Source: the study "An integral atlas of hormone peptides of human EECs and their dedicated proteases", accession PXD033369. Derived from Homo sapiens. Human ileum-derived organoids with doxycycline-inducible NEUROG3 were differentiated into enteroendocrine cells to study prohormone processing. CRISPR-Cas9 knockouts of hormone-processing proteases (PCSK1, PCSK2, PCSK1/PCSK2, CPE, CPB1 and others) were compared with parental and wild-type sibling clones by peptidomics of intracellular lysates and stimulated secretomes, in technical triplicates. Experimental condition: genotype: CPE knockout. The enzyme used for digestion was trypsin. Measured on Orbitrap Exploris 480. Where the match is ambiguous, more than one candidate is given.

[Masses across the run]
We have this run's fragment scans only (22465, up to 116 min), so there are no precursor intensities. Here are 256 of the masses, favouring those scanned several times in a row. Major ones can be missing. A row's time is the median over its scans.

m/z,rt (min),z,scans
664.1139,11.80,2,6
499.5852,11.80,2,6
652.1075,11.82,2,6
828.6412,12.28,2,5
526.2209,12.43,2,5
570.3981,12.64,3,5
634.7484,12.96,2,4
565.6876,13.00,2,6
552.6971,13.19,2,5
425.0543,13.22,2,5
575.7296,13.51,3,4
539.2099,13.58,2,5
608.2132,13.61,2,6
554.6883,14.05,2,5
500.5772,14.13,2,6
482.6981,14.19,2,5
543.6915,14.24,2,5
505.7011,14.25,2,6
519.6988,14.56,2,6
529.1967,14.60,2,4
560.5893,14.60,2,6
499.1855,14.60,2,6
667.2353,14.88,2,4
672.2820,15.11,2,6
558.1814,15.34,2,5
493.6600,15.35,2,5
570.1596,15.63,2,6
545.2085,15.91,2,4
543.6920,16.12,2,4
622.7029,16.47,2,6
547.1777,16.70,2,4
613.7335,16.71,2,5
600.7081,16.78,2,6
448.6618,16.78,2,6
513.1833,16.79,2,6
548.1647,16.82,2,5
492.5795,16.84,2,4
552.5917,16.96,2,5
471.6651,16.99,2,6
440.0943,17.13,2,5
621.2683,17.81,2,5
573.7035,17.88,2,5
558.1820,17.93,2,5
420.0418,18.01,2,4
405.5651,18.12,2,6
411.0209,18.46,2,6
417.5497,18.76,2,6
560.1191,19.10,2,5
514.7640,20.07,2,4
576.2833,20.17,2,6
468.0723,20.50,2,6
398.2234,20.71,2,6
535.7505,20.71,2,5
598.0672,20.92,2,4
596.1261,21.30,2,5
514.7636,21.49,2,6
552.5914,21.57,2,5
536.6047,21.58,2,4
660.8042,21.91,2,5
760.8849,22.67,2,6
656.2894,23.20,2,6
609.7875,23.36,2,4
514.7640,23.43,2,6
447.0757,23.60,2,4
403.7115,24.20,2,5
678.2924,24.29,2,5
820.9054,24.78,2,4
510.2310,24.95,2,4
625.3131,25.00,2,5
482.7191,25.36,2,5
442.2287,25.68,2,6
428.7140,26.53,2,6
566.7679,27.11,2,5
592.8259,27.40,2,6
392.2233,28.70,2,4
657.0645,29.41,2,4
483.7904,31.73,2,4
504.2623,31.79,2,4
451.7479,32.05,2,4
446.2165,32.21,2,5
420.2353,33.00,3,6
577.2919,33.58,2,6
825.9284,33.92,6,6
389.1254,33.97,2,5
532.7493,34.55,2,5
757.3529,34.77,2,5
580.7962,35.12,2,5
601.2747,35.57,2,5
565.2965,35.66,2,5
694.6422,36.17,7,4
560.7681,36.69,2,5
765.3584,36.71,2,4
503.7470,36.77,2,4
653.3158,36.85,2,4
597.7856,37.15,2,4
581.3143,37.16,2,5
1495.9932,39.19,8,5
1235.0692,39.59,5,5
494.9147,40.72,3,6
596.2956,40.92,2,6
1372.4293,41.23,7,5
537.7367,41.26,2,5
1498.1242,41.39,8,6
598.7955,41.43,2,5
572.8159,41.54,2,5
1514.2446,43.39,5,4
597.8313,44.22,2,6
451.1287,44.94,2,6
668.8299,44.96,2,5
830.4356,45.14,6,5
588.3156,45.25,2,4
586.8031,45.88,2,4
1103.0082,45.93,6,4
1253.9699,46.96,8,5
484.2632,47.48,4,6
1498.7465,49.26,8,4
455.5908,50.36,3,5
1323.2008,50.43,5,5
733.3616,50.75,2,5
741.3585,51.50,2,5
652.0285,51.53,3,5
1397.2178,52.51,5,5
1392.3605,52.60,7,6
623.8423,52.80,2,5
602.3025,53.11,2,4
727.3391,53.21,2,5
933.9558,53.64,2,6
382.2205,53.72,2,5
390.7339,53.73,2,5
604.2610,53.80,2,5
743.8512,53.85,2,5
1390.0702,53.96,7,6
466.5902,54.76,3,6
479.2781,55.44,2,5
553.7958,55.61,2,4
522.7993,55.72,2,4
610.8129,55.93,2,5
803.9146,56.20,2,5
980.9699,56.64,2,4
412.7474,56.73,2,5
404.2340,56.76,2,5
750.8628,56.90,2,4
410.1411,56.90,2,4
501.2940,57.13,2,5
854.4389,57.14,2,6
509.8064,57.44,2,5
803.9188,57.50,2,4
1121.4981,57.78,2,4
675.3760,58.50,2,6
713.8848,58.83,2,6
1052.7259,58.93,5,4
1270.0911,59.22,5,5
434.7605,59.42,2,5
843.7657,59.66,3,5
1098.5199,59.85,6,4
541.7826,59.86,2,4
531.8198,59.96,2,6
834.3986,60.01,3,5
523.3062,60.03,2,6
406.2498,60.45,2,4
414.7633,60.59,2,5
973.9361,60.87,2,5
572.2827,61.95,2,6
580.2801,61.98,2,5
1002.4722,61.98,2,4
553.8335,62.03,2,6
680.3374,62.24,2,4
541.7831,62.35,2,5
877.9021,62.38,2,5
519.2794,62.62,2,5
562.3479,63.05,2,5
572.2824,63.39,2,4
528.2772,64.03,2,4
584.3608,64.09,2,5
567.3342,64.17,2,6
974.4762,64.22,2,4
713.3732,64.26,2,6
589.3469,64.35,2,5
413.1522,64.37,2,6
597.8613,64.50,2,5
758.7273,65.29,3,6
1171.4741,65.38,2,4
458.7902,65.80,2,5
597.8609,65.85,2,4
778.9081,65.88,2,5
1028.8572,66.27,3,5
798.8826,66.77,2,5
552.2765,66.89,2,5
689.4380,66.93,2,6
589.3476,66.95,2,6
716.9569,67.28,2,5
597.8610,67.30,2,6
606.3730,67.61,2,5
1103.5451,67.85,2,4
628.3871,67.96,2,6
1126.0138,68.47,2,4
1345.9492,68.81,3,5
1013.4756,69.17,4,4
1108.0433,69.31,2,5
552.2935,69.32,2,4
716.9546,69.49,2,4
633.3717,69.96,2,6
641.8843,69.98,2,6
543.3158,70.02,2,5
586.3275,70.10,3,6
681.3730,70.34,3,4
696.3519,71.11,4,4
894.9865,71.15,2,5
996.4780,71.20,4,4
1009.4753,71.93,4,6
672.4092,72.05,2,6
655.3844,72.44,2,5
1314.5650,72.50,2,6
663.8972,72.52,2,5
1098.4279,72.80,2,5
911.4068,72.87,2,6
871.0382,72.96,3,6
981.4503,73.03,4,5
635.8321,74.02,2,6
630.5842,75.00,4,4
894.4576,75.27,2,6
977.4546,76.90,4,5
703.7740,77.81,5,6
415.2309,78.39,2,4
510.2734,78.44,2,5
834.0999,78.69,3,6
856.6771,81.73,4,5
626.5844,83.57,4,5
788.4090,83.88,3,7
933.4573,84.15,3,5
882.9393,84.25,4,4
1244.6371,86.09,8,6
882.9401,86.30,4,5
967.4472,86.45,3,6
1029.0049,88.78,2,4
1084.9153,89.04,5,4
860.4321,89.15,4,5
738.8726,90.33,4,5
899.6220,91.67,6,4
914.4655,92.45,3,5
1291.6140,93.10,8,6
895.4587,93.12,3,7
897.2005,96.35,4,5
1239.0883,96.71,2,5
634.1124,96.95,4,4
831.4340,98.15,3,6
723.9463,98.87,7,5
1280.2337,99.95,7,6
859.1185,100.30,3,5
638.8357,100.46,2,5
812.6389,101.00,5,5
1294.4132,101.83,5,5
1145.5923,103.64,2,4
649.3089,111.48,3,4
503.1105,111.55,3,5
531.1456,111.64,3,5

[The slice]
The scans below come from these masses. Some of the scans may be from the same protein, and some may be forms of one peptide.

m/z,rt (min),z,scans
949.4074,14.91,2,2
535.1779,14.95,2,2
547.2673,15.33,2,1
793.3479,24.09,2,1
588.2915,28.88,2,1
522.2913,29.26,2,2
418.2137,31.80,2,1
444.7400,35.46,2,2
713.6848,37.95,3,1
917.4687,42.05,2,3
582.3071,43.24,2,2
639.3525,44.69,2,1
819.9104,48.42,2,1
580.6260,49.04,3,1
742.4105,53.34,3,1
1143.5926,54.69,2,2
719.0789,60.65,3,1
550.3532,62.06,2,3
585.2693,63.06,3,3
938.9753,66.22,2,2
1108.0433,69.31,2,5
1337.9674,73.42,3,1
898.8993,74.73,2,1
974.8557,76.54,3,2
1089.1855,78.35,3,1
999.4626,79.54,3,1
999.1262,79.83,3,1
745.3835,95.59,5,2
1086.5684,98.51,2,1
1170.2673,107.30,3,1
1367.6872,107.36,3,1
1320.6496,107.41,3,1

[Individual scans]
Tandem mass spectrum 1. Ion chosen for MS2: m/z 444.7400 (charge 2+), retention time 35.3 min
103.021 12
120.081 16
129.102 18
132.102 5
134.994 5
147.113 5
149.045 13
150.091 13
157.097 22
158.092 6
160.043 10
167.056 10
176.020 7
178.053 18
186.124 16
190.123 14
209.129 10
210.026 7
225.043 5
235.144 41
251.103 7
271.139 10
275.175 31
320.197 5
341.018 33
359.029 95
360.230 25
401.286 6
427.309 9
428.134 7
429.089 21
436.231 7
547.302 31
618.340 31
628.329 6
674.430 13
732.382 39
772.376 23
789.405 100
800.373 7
Marked peaks:
| m/z | ion |
|---|---|
| 547.30 | y4 |
| 618.34 | y5 |
| 732.38 | y7 |
| 789.41 | y8 |
| 157.10 | b2 |
| 271.14 | b4 |
| 158.09 | y1-NH3 |
| 772.38 | y8-NH3 |
| 129.10 | a2 |
| 186.12 | a3 |
| 436.23 | precursor-NH3++ |
Leading candidate: VGGGARSER 0.95
From: Isoform 1 of Zinc finger protein 646 (ZNF646, O15015-1)

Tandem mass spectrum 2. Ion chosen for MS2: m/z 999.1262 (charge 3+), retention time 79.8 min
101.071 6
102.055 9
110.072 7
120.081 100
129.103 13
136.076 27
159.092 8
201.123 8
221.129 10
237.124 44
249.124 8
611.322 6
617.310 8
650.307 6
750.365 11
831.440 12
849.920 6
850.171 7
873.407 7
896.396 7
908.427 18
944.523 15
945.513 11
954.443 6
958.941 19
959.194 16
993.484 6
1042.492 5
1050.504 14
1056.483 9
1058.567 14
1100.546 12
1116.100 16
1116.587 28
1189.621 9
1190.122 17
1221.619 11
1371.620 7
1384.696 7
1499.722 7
Marked peaks:
| m/z | ion |
|---|---|
| 237.12 | y2 |
| 896.40 | y8 |
| 201.12 | b2 |
| 831.44 | b7 |
| 944.52 | b8 |
| 1058.57 | b9 |
| 1221.62 | b10 |
| 611.32 | b10++ |
| 1384.70 | b11 |
| 1499.72 | b12 |
| 750.37 | b12++ |
| 908.43 | b15++ |
| 1050.50 | b18++ |
| 1371.62 | b24-NH3++ |
| 221.13 | TF-CO internal |
| 249.12 | TF internal |
| 120.08 | imm(F) |
| 136.08 | imm(Y) |
| 159.09 | imm(W) |
Leading candidate: ISPDRVYINYYDMNAANVGWNNSTFA 0.90
From: Macrophage migration inhibitory factor (MIF, P14174)

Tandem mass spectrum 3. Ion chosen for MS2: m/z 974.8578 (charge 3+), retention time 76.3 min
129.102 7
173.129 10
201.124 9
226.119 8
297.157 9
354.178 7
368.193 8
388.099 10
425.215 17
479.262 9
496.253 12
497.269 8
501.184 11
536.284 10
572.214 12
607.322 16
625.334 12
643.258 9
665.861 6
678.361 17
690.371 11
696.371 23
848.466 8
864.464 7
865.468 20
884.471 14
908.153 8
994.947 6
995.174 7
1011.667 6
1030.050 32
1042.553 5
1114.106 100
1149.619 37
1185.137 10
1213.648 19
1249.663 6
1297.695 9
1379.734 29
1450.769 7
Marked peaks:
| m/z | ion |
|---|---|
| 1379.73 | y13 |
| 690.37 | y13++ |
| 1450.77 | y14 |
| 1030.05 | y22++ |
| 1114.11 | y24++ |
| 1149.62 | y25++ |
| 1185.14 | y26++ |
| 1213.65 | y27++ |
| 1297.70 | y29++ |
| 884.47 | y30+++ |
| 908.15 | y31+++ |
| 201.12 | b2 |
| 497.27 | b6 |
| 625.33 | b8 |
| 696.37 | b9 |
| 864.46 | b11 |
| 479.26 | b6-H2O |
| 536.28 | b7-H2O |
| 607.32 | b8-H2O |
| 678.36 | b9-H2O |
| 173.13 | a2 |
| 226.12 | AGP internal |
| 297.16 | AGPA internal |
| 368.19 | PAGAA internal |
| 425.22 | HSLS internal |
Leading candidate: SLAGPAGAAPAPGLGAAAAAPGALVRDVHSLSE 0.90
From: Beta-1,3-N-acetylglucosaminyltransferase lunatic fringe (LFNG, Q8NES3)

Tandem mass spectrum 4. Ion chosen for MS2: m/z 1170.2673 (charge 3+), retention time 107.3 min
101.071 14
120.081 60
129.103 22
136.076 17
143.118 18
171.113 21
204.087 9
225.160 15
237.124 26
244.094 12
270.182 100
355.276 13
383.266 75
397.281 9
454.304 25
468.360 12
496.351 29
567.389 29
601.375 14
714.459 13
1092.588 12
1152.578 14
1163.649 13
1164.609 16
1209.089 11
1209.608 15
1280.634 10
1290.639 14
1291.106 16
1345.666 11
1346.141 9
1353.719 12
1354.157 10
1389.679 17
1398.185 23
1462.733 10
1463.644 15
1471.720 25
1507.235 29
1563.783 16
Marked peaks:
| m/z | ion |
|---|---|
| 237.12 | y2 |
| 1163.65 | y10 |
| 1209.09 | y20++ |
| 1290.64 | y21++ |
| 1398.19 | y23++ |
| 1471.72 | y24++ |
| 1507.24 | y25++ |
| 1563.78 | y26++ |
| 171.11 | b2 |
| 270.18 | b3 |
| 383.27 | b4 |
| 496.35 | b5 |
| 567.39 | b6 |
| 714.46 | b7 |
| 1345.67 | y22-H2O++ |
| 1346.14 | y22-NH3++ |
| 1389.68 | y23-NH3++ |
| 143.12 | a2 |
| 468.36 | a5 |
| 1164.61 | precursor-NH3+++ |
| 244.09 | NE internal |
| 397.28 | VLIA internal |
| 101.07 | imm(Q) |
| 120.08 | imm(F) |
| 136.08 | imm(Y) |
Leading candidate: GLVLIAFSQYLQQC(cam)PFDEHVKLVNELTEFA 0.90
From: Albumin (ALB, P02769, Bos taurus), a common contaminant

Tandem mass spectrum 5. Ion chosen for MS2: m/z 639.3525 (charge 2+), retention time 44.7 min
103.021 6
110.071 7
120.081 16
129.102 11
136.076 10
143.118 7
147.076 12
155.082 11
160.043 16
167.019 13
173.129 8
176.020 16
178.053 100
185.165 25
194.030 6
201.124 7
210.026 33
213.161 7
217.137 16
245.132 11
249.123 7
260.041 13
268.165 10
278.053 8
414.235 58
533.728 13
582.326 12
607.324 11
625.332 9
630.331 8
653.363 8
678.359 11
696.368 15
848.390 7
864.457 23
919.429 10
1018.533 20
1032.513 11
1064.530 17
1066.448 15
Compared with scan 3, the neutral mass is about 1644.86 Da lighter. The peaks in common include scan 3's b2, b8, b9 and b11.
Marked peaks:
| m/z | ion |
|---|---|
| 147.08 | y2 |
| 414.24 | y5 |
| 582.33 | y7 |
| 653.36 | y8 |
| 201.12 | b2 |
| 625.33 | b8 |
| 696.37 | b9 |
| 864.46 | b11 |
| 1018.53 | b13 |
| 607.32 | b8-H2O |
| 678.36 | b9-H2O |
| 173.13 | a2 |
| 268.17 | PGL internal |
Leading candidate: SLAGPAGAAPAPGLGA 0.90
From: Beta-1,3-N-acetylglucosaminyltransferase lunatic fringe (LFNG, Q8NES3)

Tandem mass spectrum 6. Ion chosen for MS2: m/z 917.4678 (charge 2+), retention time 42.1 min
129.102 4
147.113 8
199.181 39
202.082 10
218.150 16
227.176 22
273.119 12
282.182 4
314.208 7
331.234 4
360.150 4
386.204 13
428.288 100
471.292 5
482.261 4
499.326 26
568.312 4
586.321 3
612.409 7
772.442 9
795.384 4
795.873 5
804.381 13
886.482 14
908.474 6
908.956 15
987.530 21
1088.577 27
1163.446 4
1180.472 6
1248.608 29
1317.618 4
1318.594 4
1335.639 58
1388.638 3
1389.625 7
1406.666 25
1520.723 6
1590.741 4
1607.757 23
Marked peaks:
| m/z | ion |
|---|---|
| 147.11 | y1 |
| 218.15 | y2 |
| 331.23 | y3 |
| 428.29 | y4 |
| 499.33 | y5 |
| 612.41 | y6 |
| 772.44 | y7 |
| 886.48 | y8 |
| 987.53 | y9 |
| 1088.58 | y10 |
| 1248.61 | y11 |
| 1335.64 | y12 |
| 1520.72 | y14 |
| 1607.76 | y15 |
| 804.38 | y15++ |
| 227.18 | b2 |
| 314.21 | b3 |
| 586.32 | b6 |
| 129.10 | y1-H2O |
| 1590.74 | y15-NH3 |
| 795.87 | y15-NH3++ |
| 482.26 | b5-NH3 |
| 568.31 | b6-H2O |
| 1388.64 | b13-H2O |
| 1389.63 | b13-NH3 |
| 199.18 | a2 |
| 908.96 | precursor-NH3++ |
| 202.08 | SN internal |
| 273.12 | SNA internal |
| 282.18 | LAP internal |
| 360.15 | SNAS internal |
| 386.20 | ISNA internal |
Leading candidate: IISNASC(cam)TTNC(cam)LAPLAK 0.99
From: Glyceraldehyde-3-phosphate dehydrogenase (GAPDH, P04406)

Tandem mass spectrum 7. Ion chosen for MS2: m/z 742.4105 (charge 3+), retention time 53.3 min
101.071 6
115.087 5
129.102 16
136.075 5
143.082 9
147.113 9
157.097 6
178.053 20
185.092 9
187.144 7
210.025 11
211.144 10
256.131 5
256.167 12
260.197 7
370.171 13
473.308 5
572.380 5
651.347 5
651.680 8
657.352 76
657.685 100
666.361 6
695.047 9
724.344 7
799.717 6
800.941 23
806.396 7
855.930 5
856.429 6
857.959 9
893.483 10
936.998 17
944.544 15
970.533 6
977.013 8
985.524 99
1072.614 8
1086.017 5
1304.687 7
Marked peaks:
| m/z | ion |
|---|---|
| 147.11 | y1 |
| 260.20 | y2 |
| 473.31 | y4 |
| 572.38 | y5 |
| 944.54 | y9 |
| 1304.69 | y12 |
| 800.94 | y15++ |
| 857.96 | y16++ |
| 893.48 | y17++ |
| 937.00 | y18++ |
| 985.52 | y19++ |
| 657.35 | y19+++ |
| 695.05 | y20+++ |
| 143.08 | b2 |
| 256.17 | b3 |
| 129.10 | y1-H2O |
| 977.01 | y19-NH3++ |
| 115.09 | a2 |
| 157.10 | PS-CO internal |
| 185.09 | PS internal |
| 211.14 | IP internal |
| 256.13 | PSA internal |
| 370.17 | PSAN internal |
| 101.07 | imm(Q) |
| 657.69 | y19+++ iso1 |
Leading candidate: AAIPSANPAKTMQGSEVVNVLK 0.99
From: Programmed cell death 6-interacting protein (PDCD6IP, Q8WUM4)

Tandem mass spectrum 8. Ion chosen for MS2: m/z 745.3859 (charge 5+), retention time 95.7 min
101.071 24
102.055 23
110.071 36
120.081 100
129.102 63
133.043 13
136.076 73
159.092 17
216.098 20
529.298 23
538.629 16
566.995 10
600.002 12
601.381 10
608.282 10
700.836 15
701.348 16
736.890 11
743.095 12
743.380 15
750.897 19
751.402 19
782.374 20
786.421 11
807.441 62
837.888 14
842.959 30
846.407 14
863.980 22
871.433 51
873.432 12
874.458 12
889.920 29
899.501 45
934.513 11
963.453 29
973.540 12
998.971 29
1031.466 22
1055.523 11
Marked peaks:
| m/z | ion |
|---|---|
| 871.43 | y7 |
| 1031.47 | y8 |
| 700.84 | y11++ |
| 782.37 | y12++ |
| 846.41 | y13++ |
| 889.92 | y14++ |
| 963.45 | y15++ |
| 998.97 | y16++ |
| 1055.52 | y17++ |
| 750.90 | b13++ |
| 807.44 | b14++ |
| 538.63 | b14+++ |
| 863.98 | b15++ |
| 899.50 | b16++ |
| 600.00 | b16+++ |
| 129.10 | y1-H2O |
| 837.89 | y13-NH3++ |
| 216.10 | SQ internal |
| 101.07 | imm(Q) |
| 102.06 | imm(E) |
| 110.07 | imm(H) |
| 120.08 | imm(F) |
| 133.04 | imm(C(cam)) |
| 136.08 | imm(Y) |
| 751.40 | b13++ iso1 |
Leading candidate: FKDLGEEHFKGLVLIAFSQYLQQC(cam)PFDEHVK 0.90
From: Albumin (ALB, P02769, Bos taurus), a common contaminant

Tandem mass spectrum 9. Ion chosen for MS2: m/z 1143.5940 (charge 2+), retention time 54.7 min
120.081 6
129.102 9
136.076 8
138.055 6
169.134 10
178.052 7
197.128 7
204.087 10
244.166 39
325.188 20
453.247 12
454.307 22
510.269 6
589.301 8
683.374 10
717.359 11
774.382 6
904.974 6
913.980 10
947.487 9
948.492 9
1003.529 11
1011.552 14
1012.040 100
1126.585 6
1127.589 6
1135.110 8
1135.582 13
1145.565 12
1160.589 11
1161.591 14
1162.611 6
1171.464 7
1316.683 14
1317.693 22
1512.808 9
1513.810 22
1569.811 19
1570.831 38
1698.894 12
Marked peaks:
| m/z | ion |
|---|---|
| 244.17 | y2 |
| 454.31 | y4 |
| 683.37 | y7 |
| 947.49 | y9 |
| 1160.59 | y11 |
| 1316.68 | y13 |
| 1512.81 | y15 |
| 1569.81 | y16 |
| 1011.55 | y20++ |
| 589.30 | b5 |
| 717.36 | b6 |
| 774.38 | b7 |
| 1126.59 | b11 |
| 129.10 | y1-H2O |
| 904.97 | y18-NH3++ |
| 325.19 | PVQ internal |
| 453.25 | PVQQ internal |
| 510.27 | PVQQG internal |
| 136.08 | imm(Y) |
| 948.49 | y9 iso1 |
| 1127.59 | b11 iso1 |
| 1161.59 | y11 iso1 |
Leading candidate: YTPVQQGPVGVNVTYGGDPIPK 0.90
From: Filamin-A (FLNA, P21333)

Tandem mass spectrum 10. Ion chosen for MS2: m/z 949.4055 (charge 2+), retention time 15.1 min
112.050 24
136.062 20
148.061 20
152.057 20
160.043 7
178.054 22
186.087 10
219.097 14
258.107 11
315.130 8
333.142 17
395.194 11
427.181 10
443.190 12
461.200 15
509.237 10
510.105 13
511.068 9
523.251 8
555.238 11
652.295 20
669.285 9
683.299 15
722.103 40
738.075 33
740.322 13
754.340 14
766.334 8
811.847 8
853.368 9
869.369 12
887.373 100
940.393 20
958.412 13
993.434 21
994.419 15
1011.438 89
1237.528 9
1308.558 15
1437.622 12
Marked peaks:
| m/z | ion |
|---|---|
| 148.06 | y1 |
| 219.10 | y2 |
| 333.14 | y4 |
| 461.20 | y5 |
| 887.37 | y9 |
| 958.41 | y10 |
| 258.11 | b3 |
| 523.25 | b6 |
| 652.30 | b7 |
| 766.33 | b8 |
| 853.37 | b9 |
| 940.39 | b10 |
| 1011.44 | b11 |
| 1237.53 | b13 |
| 1308.56 | b14 |
| 1437.62 | b15 |
| 315.13 | y4-H2O |
| 443.19 | y5-H2O |
| 869.37 | y9-H2O |
| 993.43 | b11-H2O |
| 994.42 | b11-NH3 |
| 186.09 | QG internal |
| 395.19 | PPAE internal |
| 427.18 | PEAE internal |
| 509.24 | PPAEN internal |
| 555.24 | PEAEQ internal |
Leading candidate: AADPPAENSSAPEAEQGGAE 0.99
From: Y-box-binding protein 1 (YBX1, P67809)

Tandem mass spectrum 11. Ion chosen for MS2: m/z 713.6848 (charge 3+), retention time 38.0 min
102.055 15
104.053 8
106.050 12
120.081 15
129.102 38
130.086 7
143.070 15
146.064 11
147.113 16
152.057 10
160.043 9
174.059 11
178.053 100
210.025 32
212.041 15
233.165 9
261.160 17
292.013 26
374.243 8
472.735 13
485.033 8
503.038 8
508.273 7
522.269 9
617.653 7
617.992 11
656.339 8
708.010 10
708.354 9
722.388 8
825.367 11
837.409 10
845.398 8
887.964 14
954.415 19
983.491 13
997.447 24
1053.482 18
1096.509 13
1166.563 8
Marked peaks:
| m/z | ion |
|---|---|
| 147.11 | y1 |
| 722.39 | y7 |
| 837.41 | y8 |
| 997.45 | y9 |
| 1096.51 | y10 |
| 617.65 | y17+++ |
| 983.49 | y18++ |
| 174.06 | b1 |
| 845.40 | b7 |
| 472.74 | b8++ |
| 522.27 | b9++ |
| 129.10 | y1-H2O |
| 130.09 | y1-NH3 |
| 146.06 | a1 |
| 708.01 | precursor-NH3+++ |
| 104.05 | imm(M) |
| 120.08 | imm(F) |
| 617.99 | y17+++ iso1 |
Leading candidate: (ac)-MDSQGRKVVVC(cam)DNGTGFVK 0.90
From: Actin-related protein 2 (ACTR2, P61160)

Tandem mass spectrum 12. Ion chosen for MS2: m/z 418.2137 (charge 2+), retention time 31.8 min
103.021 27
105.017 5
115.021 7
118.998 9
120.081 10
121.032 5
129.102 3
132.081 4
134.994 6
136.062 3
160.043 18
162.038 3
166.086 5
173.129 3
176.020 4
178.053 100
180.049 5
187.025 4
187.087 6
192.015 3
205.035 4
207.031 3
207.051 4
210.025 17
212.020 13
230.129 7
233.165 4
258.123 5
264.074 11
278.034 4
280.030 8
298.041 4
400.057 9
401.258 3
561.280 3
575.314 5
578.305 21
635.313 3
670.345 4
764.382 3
Marked peaks:
| m/z | ion |
|---|---|
| 166.09 | y1 |
| 578.31 | y5 |
| 764.38 | y6 |
| 258.12 | b2 |
| 670.35 | b6 |
| 561.28 | y5-NH3 |
| 230.13 | a2 |
| 120.08 | imm(F) |
Leading candidate: AWQRGAF 0.50
From: Protein kinase C and casein kinase substrate in neurons protein 3 (PACSIN3, Q9UKS6), if the peptide is right

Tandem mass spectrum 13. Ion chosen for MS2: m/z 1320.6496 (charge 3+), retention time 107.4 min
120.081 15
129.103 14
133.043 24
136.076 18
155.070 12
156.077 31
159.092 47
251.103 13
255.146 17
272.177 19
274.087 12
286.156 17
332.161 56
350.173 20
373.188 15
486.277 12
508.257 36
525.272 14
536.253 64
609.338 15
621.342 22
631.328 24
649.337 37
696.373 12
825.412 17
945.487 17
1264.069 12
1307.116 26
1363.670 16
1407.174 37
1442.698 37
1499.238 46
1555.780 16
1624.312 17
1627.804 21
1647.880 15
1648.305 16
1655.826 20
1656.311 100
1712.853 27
Marked peaks:
| m/z | ion |
|---|---|
| 156.08 | y1 |
| 255.15 | y2 |
| 609.34 | y6 |
| 696.37 | y7 |
| 825.41 | y8 |
| 1307.12 | y22++ |
| 1363.67 | y23++ |
| 1407.17 | y24++ |
| 1442.70 | y25++ |
| 1499.24 | y26++ |
| 1555.78 | y27++ |
| 1627.80 | y29++ |
| 1656.31 | y30++ |
| 1712.85 | y31++ |
| 251.10 | b2 |
| 350.17 | b3 |
| 536.25 | b4 |
| 649.34 | b5 |
| 332.16 | b3-H2O |
| 631.33 | b5-H2O |
| 945.49 | b9-H2O |
| 1624.31 | b28-NH3++ |
| 508.26 | a4 |
| 621.34 | a5 |
| 286.16 | VW internal |
| 373.19 | SVW internal |
| 486.28 | SVWI internal |
| 120.08 | imm(F) |
| 136.08 | imm(Y) |
| 159.09 | imm(W) |
Leading candidate: YSVWIGGSILASLSTFQQM(ox)WISKQEYDESGPSIVH 0.85
From: Actin, cytoplasmic 1 (ACTB, P60709) (or a close relative)

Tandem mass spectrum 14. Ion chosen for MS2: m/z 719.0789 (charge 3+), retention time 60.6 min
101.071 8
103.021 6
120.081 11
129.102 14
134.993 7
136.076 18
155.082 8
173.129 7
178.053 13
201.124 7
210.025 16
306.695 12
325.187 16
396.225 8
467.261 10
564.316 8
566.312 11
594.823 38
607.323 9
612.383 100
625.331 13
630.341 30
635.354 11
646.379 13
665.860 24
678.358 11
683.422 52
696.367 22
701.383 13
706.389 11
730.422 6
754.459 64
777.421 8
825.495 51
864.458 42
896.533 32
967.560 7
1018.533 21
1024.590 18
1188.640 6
Against scan 3, the neutral mass is about 767.34 Da lighter. The peaks in common include that scan's b2, b8, b9 and b11. Shifted by that mass, divided by the ion's charge: that scan's y13 to 612.38 (y6 here), y13++ to 306.70 (y6++ here), y14 to 683.42 (y7 here), y22++ to 646.38 (y15++ here), y24++ to 730.42 (y17++ here).
Marked peaks:
| m/z | ion |
|---|---|
| 612.38 | y6 |
| 306.70 | y6++ |
| 683.42 | y7 |
| 754.46 | y8 |
| 825.50 | y9 |
| 896.53 | y10 |
| 1024.59 | y12 |
| 646.38 | y15++ |
| 730.42 | y17++ |
| 201.12 | b2 |
| 625.33 | b8 |
| 696.37 | b9 |
| 864.46 | b11 |
| 1018.53 | b13 |
| 1188.64 | b15 |
| 607.32 | b8-H2O |
| 678.36 | b9-H2O |
| 173.13 | a2 |
| 155.08 | GP internal |
| 325.19 | PGLG internal |
| 396.23 | PGLGA internal |
| 467.26 | PGLGAA internal |
Leading candidate: SLAGPAGAAPAPGLGAAAAAPGALVR 0.90
From: Beta-1,3-N-acetylglucosaminyltransferase lunatic fringe (LFNG, Q8NES3)

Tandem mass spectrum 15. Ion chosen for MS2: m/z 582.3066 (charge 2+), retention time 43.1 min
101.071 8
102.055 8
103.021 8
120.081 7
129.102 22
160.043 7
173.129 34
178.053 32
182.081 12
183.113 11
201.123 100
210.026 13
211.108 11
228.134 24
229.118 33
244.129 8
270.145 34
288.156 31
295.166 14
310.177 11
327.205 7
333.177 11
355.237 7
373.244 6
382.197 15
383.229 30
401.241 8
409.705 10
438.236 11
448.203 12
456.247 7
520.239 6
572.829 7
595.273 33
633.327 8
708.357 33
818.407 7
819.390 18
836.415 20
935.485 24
Marked peaks:
| m/z | ion |
|---|---|
| 333.18 | y3 |
| 448.20 | y4 |
| 595.27 | y5 |
| 708.36 | y6 |
| 836.42 | y7 |
| 935.49 | y8 |
| 229.12 | b2 |
| 456.25 | b4 |
| 818.41 | y7-H2O |
| 819.39 | y7-NH3 |
| 409.71 | y7-H2O++ |
| 211.11 | b2-H2O |
| 310.18 | b3-H2O |
| 438.24 | b4-H2O |
| 102.06 | a1 |
| 201.12 | a2 |
| 228.13 | VQ internal |
| 244.13 | DK internal |
| 327.21 | VVQ internal |
| 520.24 | FDKE internal |
| 101.07 | imm(Q) |
| 120.08 | imm(F) |
Leading candidate: EVVQIFDKEG 0.99
From: UMP-CMP kinase (CMPK1, P30085)

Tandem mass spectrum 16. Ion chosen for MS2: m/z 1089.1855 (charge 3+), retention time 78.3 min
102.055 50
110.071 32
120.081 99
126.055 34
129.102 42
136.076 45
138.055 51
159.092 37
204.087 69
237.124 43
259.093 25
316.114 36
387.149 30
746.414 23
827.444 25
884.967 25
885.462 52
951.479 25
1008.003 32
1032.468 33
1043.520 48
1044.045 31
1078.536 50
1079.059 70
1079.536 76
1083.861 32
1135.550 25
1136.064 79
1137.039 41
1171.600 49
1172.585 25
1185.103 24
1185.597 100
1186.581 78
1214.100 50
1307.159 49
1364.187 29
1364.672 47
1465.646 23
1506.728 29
Against scan 2, this peptide measures about 270.18 Da heavier. Recurring here: that scan's y2. Moved by the same mass, divided by the ion's charge: scan 2's b10++ to 746.41 (b12++ here), b12++ to 885.46 (b14++ here), b15++ to 1043.52 (b17++ here), b18++ to 1185.60 (b20++ here).
Marked peaks:
| m/z | ion |
|---|---|
| 237.12 | y2 |
| 746.41 | b12++ |
| 885.46 | b14++ |
| 1008.00 | b16++ |
| 1043.52 | b17++ |
| 1136.06 | b19++ |
| 1185.60 | b20++ |
| 1214.10 | b21++ |
| 1307.16 | b22++ |
| 1364.19 | b23++ |
| 1506.73 | b26-NH3++ |
| 120.08 | imm(F) |
| 136.08 | imm(Y) |
| 159.09 | imm(W) |
Leading candidate: LRISPDRVYIN(deam)YYDMNAANVGWNNSTFA 0.60; alternatively LRISPDRVYINYYDMN(deam)AANVGWNNSTFA 0.15
From: Macrophage migration inhibitory factor (MIF, P14174), if the peptide is right

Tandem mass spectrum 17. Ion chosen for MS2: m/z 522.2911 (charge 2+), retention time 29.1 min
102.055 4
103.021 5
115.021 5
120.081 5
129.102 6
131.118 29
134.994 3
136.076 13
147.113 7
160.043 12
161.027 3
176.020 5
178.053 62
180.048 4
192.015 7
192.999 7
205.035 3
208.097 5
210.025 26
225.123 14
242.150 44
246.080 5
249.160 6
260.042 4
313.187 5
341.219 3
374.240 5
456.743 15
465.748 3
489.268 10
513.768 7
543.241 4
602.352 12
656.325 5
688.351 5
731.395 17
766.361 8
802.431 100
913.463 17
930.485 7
Marked peaks:
| m/z | ion |
|---|---|
| 147.11 | y1 |
| 374.24 | y3 |
| 489.27 | y4 |
| 602.35 | y5 |
| 731.40 | y6 |
| 802.43 | y7 |
| 930.49 | y8 |
| 465.75 | y8++ |
| 242.15 | b2 |
| 313.19 | b3 |
| 129.10 | y1-H2O |
| 913.46 | y8-NH3 |
| 456.74 | y8-H2O++ |
| 225.12 | b2-NH3 |
| 102.06 | imm(E) |
Leading candidate: LQAEIDNIK 0.99
From: Keratin, type II cytoskeletal 7 (KRT7, P08729) (or a close relative)

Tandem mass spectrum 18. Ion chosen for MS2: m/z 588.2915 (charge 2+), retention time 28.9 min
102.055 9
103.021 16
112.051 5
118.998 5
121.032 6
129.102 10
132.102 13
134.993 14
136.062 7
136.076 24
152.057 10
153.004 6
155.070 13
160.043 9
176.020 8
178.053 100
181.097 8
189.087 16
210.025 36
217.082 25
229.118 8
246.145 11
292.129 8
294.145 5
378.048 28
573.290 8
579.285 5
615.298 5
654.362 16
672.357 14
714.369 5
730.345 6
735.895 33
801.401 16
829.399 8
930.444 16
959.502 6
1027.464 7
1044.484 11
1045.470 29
Marked peaks:
| m/z | ion |
|---|---|
| 132.10 | y1 |
| 246.15 | y2 |
| 959.50 | y8 |
| 217.08 | b2 |
| 573.29 | b5 |
| 672.36 | b6 |
| 801.40 | b7 |
| 930.44 | b8 |
| 1044.48 | b9 |
| 229.12 | y2-NH3 |
| 1027.46 | b9-NH3 |
| 189.09 | a2 |
| 579.29 | precursor-H2O++ |
| 102.06 | imm(E) |
Leading candidate: SEVKEVEENI 0.99
From: Keratin, type I cytoskeletal 20 (KRT20, P35900) (or a close relative)

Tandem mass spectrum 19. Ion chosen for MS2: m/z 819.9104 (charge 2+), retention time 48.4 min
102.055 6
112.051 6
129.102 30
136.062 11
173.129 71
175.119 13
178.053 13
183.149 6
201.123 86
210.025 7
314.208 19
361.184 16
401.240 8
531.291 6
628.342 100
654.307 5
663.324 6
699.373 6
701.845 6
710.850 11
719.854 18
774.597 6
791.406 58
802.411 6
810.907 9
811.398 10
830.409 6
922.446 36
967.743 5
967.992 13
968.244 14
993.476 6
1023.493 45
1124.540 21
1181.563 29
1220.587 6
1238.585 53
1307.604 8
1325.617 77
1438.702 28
Marked peaks:
| m/z | ion |
|---|---|
| 175.12 | y1 |
| 361.18 | y3 |
| 531.29 | y5 |
| 628.34 | y6 |
| 791.41 | y7 |
| 922.45 | y8 |
| 1023.49 | y9 |
| 1124.54 | y10 |
| 1181.56 | y11 |
| 1238.59 | y12 |
| 1325.62 | y13 |
| 1438.70 | y14 |
| 719.85 | y14++ |
| 201.12 | b2 |
| 314.21 | b3 |
| 401.24 | b4 |
| 1307.60 | y13-H2O |
| 654.31 | y13-H2O++ |
| 710.85 | y14-H2O++ |
| 699.37 | b8-H2O |
| 830.41 | b9-H2O |
| 993.48 | b10-H2O |
| 173.13 | a2 |
| 810.91 | precursor-H2O++ |
| 811.40 | precursor-NH3++ |
Leading candidate: TVLSGGTTMYPGIADR 0.99
From: Actin, cytoplasmic 1 (ACTB, P60709) (or a close relative)

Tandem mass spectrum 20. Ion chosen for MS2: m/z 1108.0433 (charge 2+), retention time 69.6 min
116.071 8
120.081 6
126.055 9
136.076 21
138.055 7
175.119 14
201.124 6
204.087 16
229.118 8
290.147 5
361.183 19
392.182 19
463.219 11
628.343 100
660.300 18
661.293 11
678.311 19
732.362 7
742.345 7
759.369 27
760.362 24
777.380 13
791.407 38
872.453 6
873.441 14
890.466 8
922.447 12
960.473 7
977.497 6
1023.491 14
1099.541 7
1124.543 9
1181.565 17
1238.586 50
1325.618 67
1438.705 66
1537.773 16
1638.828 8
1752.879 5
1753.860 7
Compared with scan 19, the neutral mass is about 576.27 Da heavier. The peaks in common include scan 19's y7, y8, y9, y10, y11, y12, y13 and y14. Moved by the same mass: scan 19's b2 to 777.38 (b7 here), b3 to 890.47 (b8 here), b4 to 977.50 (b9 here).
Marked peaks:
| m/z | ion |
|---|---|
| 175.12 | y1 |
| 290.15 | y2 |
| 361.18 | y3 |
| 628.34 | y6 |
| 791.41 | y7 |
| 922.45 | y8 |
| 1023.49 | y9 |
| 1124.54 | y10 |
| 1181.57 | y11 |
| 1238.59 | y12 |
| 1325.62 | y13 |
| 1438.71 | y14 |
| 1537.77 | y15 |
| 1638.83 | y16 |
| 229.12 | b2 |
| 392.18 | b3 |
| 463.22 | b4 |
| 678.31 | b6 |
| 777.38 | b7 |
| 890.47 | b8 |
| 977.50 | b9 |
| 660.30 | b6-H2O |
| 759.37 | b7-H2O |
| 872.45 | b8-H2O |
| 873.44 | b8-NH3 |
| 960.47 | b9-NH3 |
| 201.12 | a2 |
| 136.08 | imm(Y) |
Leading candidate: DLYANTVLSGGTTMYPGIADR 0.99
From: Actin, cytoplasmic 1 (ACTB, P60709) (or a close relative)

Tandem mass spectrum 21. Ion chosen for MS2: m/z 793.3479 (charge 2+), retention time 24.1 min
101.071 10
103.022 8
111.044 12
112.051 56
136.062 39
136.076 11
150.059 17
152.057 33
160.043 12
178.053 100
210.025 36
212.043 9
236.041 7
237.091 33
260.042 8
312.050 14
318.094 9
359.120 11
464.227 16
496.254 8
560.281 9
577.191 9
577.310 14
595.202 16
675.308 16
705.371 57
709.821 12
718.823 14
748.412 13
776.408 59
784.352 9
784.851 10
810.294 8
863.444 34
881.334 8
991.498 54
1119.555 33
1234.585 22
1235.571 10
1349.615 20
Marked peaks:
| m/z | ion |
|---|---|
| 150.06 | y1 |
| 237.09 | y2 |
| 595.20 | y5 |
| 810.29 | y7 |
| 881.33 | y8 |
| 464.23 | b4 |
| 577.31 | b5 |
| 705.37 | b6 |
| 776.41 | b7 |
| 863.44 | b8 |
| 991.50 | b9 |
| 496.25 | b9++ |
| 1119.56 | b10 |
| 560.28 | b10++ |
| 1234.59 | b11 |
| 1349.62 | b12 |
| 675.31 | b12++ |
| 718.82 | b13++ |
| 577.19 | y5-H2O |
| 709.82 | b13-H2O++ |
| 748.41 | a7 |
| 784.35 | precursor-H2O++ |
| 318.09 | DDS internal |
| 359.12 | QDD internal |
| 101.07 | imm(Q) |
| 136.08 | imm(Y) |
| 784.85 | precursor-H2O++ iso1 |
Leading candidate: SGYRIQASQQDDSM 0.99
From: Lipolysis-stimulated lipoprotein receptor (LSR, Q86X29)

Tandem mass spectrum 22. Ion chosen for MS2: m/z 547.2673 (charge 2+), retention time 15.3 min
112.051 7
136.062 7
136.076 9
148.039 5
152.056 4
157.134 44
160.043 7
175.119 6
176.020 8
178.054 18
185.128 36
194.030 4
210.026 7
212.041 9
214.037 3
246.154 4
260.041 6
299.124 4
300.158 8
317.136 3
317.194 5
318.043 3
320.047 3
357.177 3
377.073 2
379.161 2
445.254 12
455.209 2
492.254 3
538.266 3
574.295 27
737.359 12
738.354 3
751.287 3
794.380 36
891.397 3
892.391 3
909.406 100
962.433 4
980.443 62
Marked peaks:
| m/z | ion |
|---|---|
| 175.12 | y1 |
| 246.15 | y2 |
| 317.19 | y3 |
| 445.25 | y4 |
| 574.30 | y5 |
| 737.36 | y6 |
| 794.38 | y7 |
| 909.41 | y8 |
| 455.21 | y8++ |
| 980.44 | y9 |
| 185.13 | b2 |
| 300.16 | b3 |
| 357.18 | b4 |
| 891.40 | y8-H2O |
| 962.43 | y9-H2O |
| 157.13 | a2 |
| 538.27 | precursor-H2O++ |
| 136.08 | imm(Y) |
Leading candidate: IADGYEQAAR 0.99
From: T-complex protein 1 subunit epsilon (CCT5, P48643)

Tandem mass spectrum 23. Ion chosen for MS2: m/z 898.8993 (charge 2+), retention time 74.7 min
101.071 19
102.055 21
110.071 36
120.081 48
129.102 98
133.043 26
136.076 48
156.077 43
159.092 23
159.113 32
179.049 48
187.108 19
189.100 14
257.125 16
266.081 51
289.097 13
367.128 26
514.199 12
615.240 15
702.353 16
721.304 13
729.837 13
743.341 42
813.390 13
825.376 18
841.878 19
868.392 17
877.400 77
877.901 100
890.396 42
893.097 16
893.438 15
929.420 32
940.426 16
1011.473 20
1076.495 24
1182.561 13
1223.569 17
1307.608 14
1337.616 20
Marked peaks:
| m/z | ion |
|---|---|
| 179.05 | y1 |
| 266.08 | y2 |
| 367.13 | y3 |
| 514.20 | y4 |
| 615.24 | y5 |
| 743.34 | y6 |
| 929.42 | y7 |
| 1076.50 | y8 |
| 1223.57 | y9 |
| 1337.62 | y10 |
| 841.88 | y13++ |
| 721.30 | b6 |
| 868.39 | b7 |
| 1182.56 | b9 |
| 890.40 | precursor-NH3++ |
| 120.08 | imm(F) |
| 133.04 | imm(C(cam)) |
| 159.09 | imm(W) |
Leading candidate: (carb)-AGC(cam)KNFFWKTFTSC(cam) 0.60
From: Somatostatin (SST, P61278), if the peptide is right

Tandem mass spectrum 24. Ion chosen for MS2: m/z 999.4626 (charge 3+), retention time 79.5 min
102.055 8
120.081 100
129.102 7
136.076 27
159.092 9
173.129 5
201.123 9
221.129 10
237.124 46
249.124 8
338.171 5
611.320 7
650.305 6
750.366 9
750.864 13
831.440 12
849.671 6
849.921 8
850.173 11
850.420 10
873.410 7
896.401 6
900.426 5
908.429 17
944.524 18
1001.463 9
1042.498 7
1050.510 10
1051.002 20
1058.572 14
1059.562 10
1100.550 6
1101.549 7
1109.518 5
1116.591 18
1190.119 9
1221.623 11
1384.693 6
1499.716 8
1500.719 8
Marked peaks:
| m/z | ion |
|---|---|
| 237.12 | y2 |
| 338.17 | y3 |
| 896.40 | y8 |
| 201.12 | b2 |
| 831.44 | b7 |
| 944.52 | b8 |
| 1058.57 | b9 |
| 1221.62 | b10 |
| 611.32 | b10++ |
| 1384.69 | b11 |
| 1499.72 | b12 |
| 750.37 | b12++ |
| 908.43 | b15++ |
| 1001.46 | b17++ |
| 1051.00 | b18++ |
| 1042.50 | b18-NH3++ |
| 173.13 | a2 |
| 221.13 | TF-CO internal |
| 249.12 | TF internal |
| 120.08 | imm(F) |
| 136.08 | imm(Y) |
| 159.09 | imm(W) |
| 750.86 | b12++ iso1 |
| 1500.72 | b12 iso1 |
Leading candidate: ISPDRVYINYYDMNAAN(deam)VGWNNSTFA 0.45; alternatively ISPDRVYINYYDMNAANVGWNNSTFA as its M+1 isotope 0.25; alternatively ISPDRVYINYYDMN(deam)AANVGWNNSTFA 0.15
From: Macrophage migration inhibitory factor (MIF, P14174)

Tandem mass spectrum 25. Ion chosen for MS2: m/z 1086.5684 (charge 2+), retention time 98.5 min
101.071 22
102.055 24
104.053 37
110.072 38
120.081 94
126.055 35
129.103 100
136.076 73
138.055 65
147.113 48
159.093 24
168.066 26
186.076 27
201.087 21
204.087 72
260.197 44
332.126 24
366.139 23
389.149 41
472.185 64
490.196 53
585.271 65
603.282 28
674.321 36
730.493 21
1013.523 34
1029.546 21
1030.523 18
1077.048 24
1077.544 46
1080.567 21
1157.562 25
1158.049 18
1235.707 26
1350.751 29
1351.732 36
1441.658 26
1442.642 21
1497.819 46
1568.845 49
Marked peaks:
| m/z | ion |
|---|---|
| 147.11 | y1 |
| 260.20 | y2 |
| 730.49 | y6 |
| 1235.71 | y10 |
| 1350.75 | y11 |
| 1497.82 | y12 |
| 1568.85 | y13 |
| 1029.55 | y18++ |
| 1442.64 | b13 |
| 1013.52 | b18++ |
| 129.10 | y1-H2O |
| 102.06 | imm(E) |
| 104.05 | imm(M) |
| 120.08 | imm(F) |
| 136.08 | imm(Y) |
Leading candidate: (carb)-ASMGTLAFDEYGRPFLIIK 0.25
From: T-complex protein 1 subunit epsilon (CCT5, P48643), if the peptide is right

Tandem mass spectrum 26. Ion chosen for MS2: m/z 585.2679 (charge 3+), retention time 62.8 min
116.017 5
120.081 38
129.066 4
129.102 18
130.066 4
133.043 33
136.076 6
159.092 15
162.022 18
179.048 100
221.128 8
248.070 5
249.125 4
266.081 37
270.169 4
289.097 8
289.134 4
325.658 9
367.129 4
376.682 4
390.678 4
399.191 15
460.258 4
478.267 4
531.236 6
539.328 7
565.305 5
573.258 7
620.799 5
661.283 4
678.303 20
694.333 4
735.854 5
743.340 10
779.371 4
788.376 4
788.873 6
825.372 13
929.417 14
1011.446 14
Marked peaks:
| m/z | ion |
|---|---|
| 179.05 | y1 |
| 266.08 | y2 |
| 367.13 | y3 |
| 743.34 | y6 |
| 929.42 | y7 |
| 129.07 | b2 |
| 289.10 | b3 |
| 531.24 | b5 |
| 678.30 | b6 |
| 825.37 | b7 |
| 1011.45 | b8 |
| 620.80 | b10++ |
| 694.33 | b11++ |
| 788.38 | b13++ |
| 248.07 | y2-H2O |
| 661.28 | b6-NH3 |
| 735.85 | b12-H2O++ |
| 779.37 | b13-H2O++ |
| 221.13 | TF-CO internal |
| 249.13 | TF internal |
| 289.13 | C(cam)K internal |
| 478.27 | KTFT internal |
| 120.08 | imm(F) |
| 133.04 | imm(C(cam)) |
| 159.09 | imm(W) |
| 788.87 | b13++ iso1 |
Leading candidate: AGC(cam)KNFFWKTFTSC(cam) 0.99
From: Somatostatin (SST, P61278)

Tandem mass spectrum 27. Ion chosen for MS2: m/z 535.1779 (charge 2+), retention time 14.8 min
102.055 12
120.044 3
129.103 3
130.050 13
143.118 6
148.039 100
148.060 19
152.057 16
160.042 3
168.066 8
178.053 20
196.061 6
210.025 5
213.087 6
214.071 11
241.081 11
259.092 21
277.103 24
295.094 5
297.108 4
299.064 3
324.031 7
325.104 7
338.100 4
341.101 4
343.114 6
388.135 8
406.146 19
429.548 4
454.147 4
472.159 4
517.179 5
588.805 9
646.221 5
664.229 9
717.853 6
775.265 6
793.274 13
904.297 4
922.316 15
Marked peaks:
| m/z | ion |
|---|---|
| 295.09 | y2 |
| 259.09 | b2 |
| 388.14 | b3 |
| 517.18 | b4 |
| 646.22 | b5 |
| 775.27 | b6 |
| 904.30 | b7 |
| 241.08 | b2-H2O |
| 102.06 | a1 |
Leading candidate: EEEEEEEM(ox) 0.99
From: Retrotransposon Gag-like protein 5 (RTL5, Q5HYW3) (or a close relative)

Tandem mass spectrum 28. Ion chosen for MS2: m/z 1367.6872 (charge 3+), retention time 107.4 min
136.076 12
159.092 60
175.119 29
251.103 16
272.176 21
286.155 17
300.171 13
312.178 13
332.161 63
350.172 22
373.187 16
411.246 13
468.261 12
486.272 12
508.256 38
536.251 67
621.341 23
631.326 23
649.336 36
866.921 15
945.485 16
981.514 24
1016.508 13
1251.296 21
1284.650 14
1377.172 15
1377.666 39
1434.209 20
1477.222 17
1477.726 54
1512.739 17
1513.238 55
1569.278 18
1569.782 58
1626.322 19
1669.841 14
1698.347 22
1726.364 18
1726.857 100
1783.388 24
Compared with scan 13, this peptide measures about 141.11 Da heavier. The peaks in common include scan 13's b2, b3, b4 and b5. Moved by the same mass, divided by the ion's charge: scan 13's y22++ to 1377.67 (y23++ here), y23++ to 1434.21 (y24++ here), y24++ to 1477.73 (y25++ here), y25++ to 1513.24 (y26++ here), y26++ to 1569.78 (y27++ here).
Marked peaks:
| m/z | ion |
|---|---|
| 175.12 | y1 |
| 312.18 | y2 |
| 411.25 | y3 |
| 981.51 | y9 |
| 866.92 | y15++ |
| 1016.51 | y17++ |
| 1377.67 | y23++ |
| 1434.21 | y24++ |
| 1477.73 | y25++ |
| 1513.24 | y26++ |
| 1569.78 | y27++ |
| 1626.32 | y28++ |
| 1669.84 | y29++ |
| 1698.35 | y30++ |
| 1726.86 | y31++ |
| 1783.39 | y32++ |
| 1251.30 | y33+++ |
| 251.10 | b2 |
| 350.17 | b3 |
| 536.25 | b4 |
| 649.34 | b5 |
| 332.16 | b3-H2O |
| 631.33 | b5-H2O |
| 945.49 | b9-H2O |
| 508.26 | a4 |
| 621.34 | a5 |
| 272.18 | WI-CO internal |
| 286.16 | VW internal |
| 300.17 | WI internal |
| 373.19 | SVW internal |
| 486.27 | SVWI internal |
| 136.08 | imm(Y) |
| 159.09 | imm(W) |
Leading candidate: YSVWIGGSILASLSTFQQMWISKQ(deam)EYDESGPSIVHR 0.85
From: Actin, cytoplasmic 1 (ACTB, P60709) (or a close relative)

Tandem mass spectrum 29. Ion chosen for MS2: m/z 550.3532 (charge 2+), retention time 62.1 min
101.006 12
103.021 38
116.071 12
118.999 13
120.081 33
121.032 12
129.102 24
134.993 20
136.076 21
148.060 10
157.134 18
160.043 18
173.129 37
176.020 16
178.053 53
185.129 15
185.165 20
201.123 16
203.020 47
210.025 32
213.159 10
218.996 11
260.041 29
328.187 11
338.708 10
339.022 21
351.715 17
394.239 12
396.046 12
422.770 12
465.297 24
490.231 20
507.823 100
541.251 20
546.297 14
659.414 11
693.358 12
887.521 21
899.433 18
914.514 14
Marked peaks:
| m/z | ion |
|---|---|
| 659.41 | y6 |
| 887.52 | y8 |
| 213.16 | b2 |
| 328.19 | b3 |
| 129.10 | y1-H2O |
| 185.17 | a2 |
Leading candidate: VLDIIATINK 0.90
From: Beta-hexosaminidase subunit beta (HEXB, P07686)

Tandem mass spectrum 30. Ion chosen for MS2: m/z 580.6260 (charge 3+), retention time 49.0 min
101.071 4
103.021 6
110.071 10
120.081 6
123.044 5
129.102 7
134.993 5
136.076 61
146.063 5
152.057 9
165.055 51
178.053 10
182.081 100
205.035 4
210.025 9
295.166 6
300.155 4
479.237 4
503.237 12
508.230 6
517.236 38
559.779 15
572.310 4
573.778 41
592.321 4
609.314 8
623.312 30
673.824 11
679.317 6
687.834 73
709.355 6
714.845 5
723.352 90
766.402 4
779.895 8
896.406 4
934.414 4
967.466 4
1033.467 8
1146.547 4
Marked peaks: no ion series assigned
Leading candidate: no reliable match

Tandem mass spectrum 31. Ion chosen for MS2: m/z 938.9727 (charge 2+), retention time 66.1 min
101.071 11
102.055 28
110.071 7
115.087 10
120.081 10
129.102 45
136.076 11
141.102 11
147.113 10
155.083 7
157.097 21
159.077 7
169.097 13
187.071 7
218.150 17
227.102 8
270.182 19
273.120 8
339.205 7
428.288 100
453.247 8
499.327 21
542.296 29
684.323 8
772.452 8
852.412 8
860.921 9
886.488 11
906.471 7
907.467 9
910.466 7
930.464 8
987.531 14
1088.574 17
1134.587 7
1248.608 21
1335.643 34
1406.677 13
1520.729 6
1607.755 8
Against scan 6, this peptide measures about 43.01 Da heavier. The peaks in common include scan 6's y5, y8, y9, y10, y11, y12, y14 and y15. Shifted by that mass: scan 6's b2 to 270.18.
Marked peaks:
| m/z | ion |
|---|---|
| 147.11 | y1 |
| 218.15 | y2 |
| 428.29 | y4 |
| 499.33 | y5 |
| 886.49 | y8 |
| 987.53 | y9 |
| 1088.57 | y10 |
| 1248.61 | y11 |
| 1335.64 | y12 |
| 1406.68 | y13 |
| 1520.73 | y14 |
| 1607.76 | y15 |
| 860.92 | y16++ |
| 157.10 | b1 |
| 270.18 | b2 |
| 542.30 | b5 |
| 852.41 | y16-NH3++ |
| 339.21 | b3-H2O |
| 453.25 | b4-H2O |
| 129.10 | a1 |
| 930.46 | precursor-NH3++ |
| 141.10 | AP-CO internal |
| 159.08 | AS internal |
| 169.10 | AP internal |
| 273.12 | SNA internal |
Leading candidate: (carb)-IISNASC(cam)TTNC(cam)LAPLAK 0.85
From: Glyceraldehyde-3-phosphate dehydrogenase (GAPDH, P04406)

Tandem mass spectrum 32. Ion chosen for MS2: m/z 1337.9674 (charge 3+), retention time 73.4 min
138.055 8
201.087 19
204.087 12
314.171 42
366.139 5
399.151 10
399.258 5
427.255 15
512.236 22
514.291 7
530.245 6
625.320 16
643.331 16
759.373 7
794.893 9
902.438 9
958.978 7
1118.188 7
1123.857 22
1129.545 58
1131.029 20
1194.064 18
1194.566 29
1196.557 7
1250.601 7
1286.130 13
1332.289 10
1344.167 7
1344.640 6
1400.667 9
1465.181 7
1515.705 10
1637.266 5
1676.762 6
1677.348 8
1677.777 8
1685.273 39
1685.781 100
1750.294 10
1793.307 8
Marked peaks:
| m/z | ion |
|---|---|
| 759.37 | y12++ |
| 794.89 | y13++ |
| 902.44 | y15++ |
| 958.98 | y16++ |
| 1129.55 | y19++ |
| 1194.06 | y20++ |
| 1250.60 | y21++ |
| 1286.13 | y22++ |
| 1400.67 | y24++ |
| 1465.18 | y25++ |
| 1515.71 | y26++ |
| 1685.27 | y29++ |
| 1793.31 | y31++ |
| 201.09 | b2 |
| 314.17 | b3 |
| 427.26 | b4 |
| 514.29 | b5 |
| 643.33 | b6 |
| 1677.78 | b30++ |
| 1676.76 | y29-NH3++ |
| 625.32 | b6-H2O |
| 1194.57 | b11-H2O |
| 399.26 | a4 |
| 1332.29 | precursor-NH3+++ |
| 1685.78 | y29++ iso1 |
Leading candidate: AELLSEPNQTENDALEPEDLSQAAEQDEMRLELQR 0.99
From: Somatostatin (SST, P61278)

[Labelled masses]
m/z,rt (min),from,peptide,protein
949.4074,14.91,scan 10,AADPPAENSSAPEAEQGGAE,YBX1
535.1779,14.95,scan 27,EEEEEEEM(ox),RTL5 (or a close relative)
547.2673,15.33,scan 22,IADGYEQAAR,CCT5
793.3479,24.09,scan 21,SGYRIQASQQDDSM,LSR
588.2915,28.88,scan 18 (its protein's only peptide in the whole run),SEVKEVEENI,KRT20 (or a close relative) (rests on one peptide)
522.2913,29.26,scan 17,LQAEIDNIK,KRT7 (or a close relative)
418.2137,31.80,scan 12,AWQRGAF (only a guess),"PACSIN3, if the peptide is right"
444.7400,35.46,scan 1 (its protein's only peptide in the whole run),VGGGARSER,ZNF646 (rests on one peptide)
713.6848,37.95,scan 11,(ac)-MDSQGRKVVVC(cam)DNGTGFVK,ACTR2
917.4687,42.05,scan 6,IISNASC(cam)TTNC(cam)LAPLAK,GAPDH
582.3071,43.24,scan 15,EVVQIFDKEG,CMPK1
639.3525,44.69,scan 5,SLAGPAGAAPAPGLGA,LFNG
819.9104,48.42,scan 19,TVLSGGTTMYPGIADR,ACTB (or a close relative)
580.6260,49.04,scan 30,unknown,-
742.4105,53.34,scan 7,AAIPSANPAKTMQGSEVVNVLK,PDCD6IP
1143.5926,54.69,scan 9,YTPVQQGPVGVNVTYGGDPIPK,FLNA
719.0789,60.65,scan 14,SLAGPAGAAPAPGLGAAAAAPGALVR,LFNG
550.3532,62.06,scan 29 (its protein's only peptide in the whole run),VLDIIATINK,HEXB (rests on one peptide)
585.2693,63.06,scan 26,AGC(cam)KNFFWKTFTSC(cam),SST
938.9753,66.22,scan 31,(carb)-IISNASC(cam)TTNC(cam)LAPLAK,GAPDH
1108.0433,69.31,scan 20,DLYANTVLSGGTTMYPGIADR,ACTB (or a close relative)
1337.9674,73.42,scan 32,AELLSEPNQTENDALEPEDLSQAAEQDEMRLELQR,SST
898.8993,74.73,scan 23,(carb)-AGC(cam)KNFFWKTFTSC(cam) (uncertain),"SST, if the peptide is right"
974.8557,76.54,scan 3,SLAGPAGAAPAPGLGAAAAAPGALVRDVHSLSE,LFNG
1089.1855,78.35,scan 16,LRISPDRVYIN(deam)YYDMNAANVGWNNSTFA (uncertain),"MIF, if the peptide is right"
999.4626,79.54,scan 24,ISPDRVYINYYDMNAAN(deam)VGWNNSTFA (modification uncertain),MIF
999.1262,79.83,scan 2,ISPDRVYINYYDMNAANVGWNNSTFA,MIF
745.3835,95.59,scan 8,FKDLGEEHFKGLVLIAFSQYLQQC(cam)PFDEHVK,"ALB of Bos taurus, a contaminant"
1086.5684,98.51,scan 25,(carb)-ASMGTLAFDEYGRPFLIIK (only a guess),"CCT5, if the peptide is right"
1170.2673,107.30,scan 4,GLVLIAFSQYLQQC(cam)PFDEHVKLVNELTEFA,"ALB of Bos taurus, a contaminant"
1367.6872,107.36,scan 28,YSVWIGGSILASLSTFQQMWISKQ(deam)EYDESGPSIVHR,ACTB (or a close relative)
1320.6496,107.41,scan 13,YSVWIGGSILASLSTFQQM(ox)WISKQEYDESGPSIVH,ACTB (or a close relative)

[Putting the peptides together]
- Scans 3, 5 and 14: 3 peptides of Beta-1,3-N-acetylglucosaminyltransferase lunatic fringe (LFNG, Q8NES3). These scans cover residues 44-76 of its 379 residues.
- Scans 4 and 8: 2 peptides of Albumin (ALB, P02769, Bos taurus), a common contaminant. These scans cover residues 35-74 of its 607 residues.
- Scans 13, 19, 20 and 28: 4 peptides of Actin, cytoplasmic 1 (ACTB, P60709). These scans cover residues 292-312 and 337-372 of its 375 residues. Each could also come from a close relative.
- Scans 26 and 32: 2 peptides of Somatostatin (SST, P61278). These scans cover residues 54-88 and 103-116 of its 116 residues. Scan 23 may belong here too.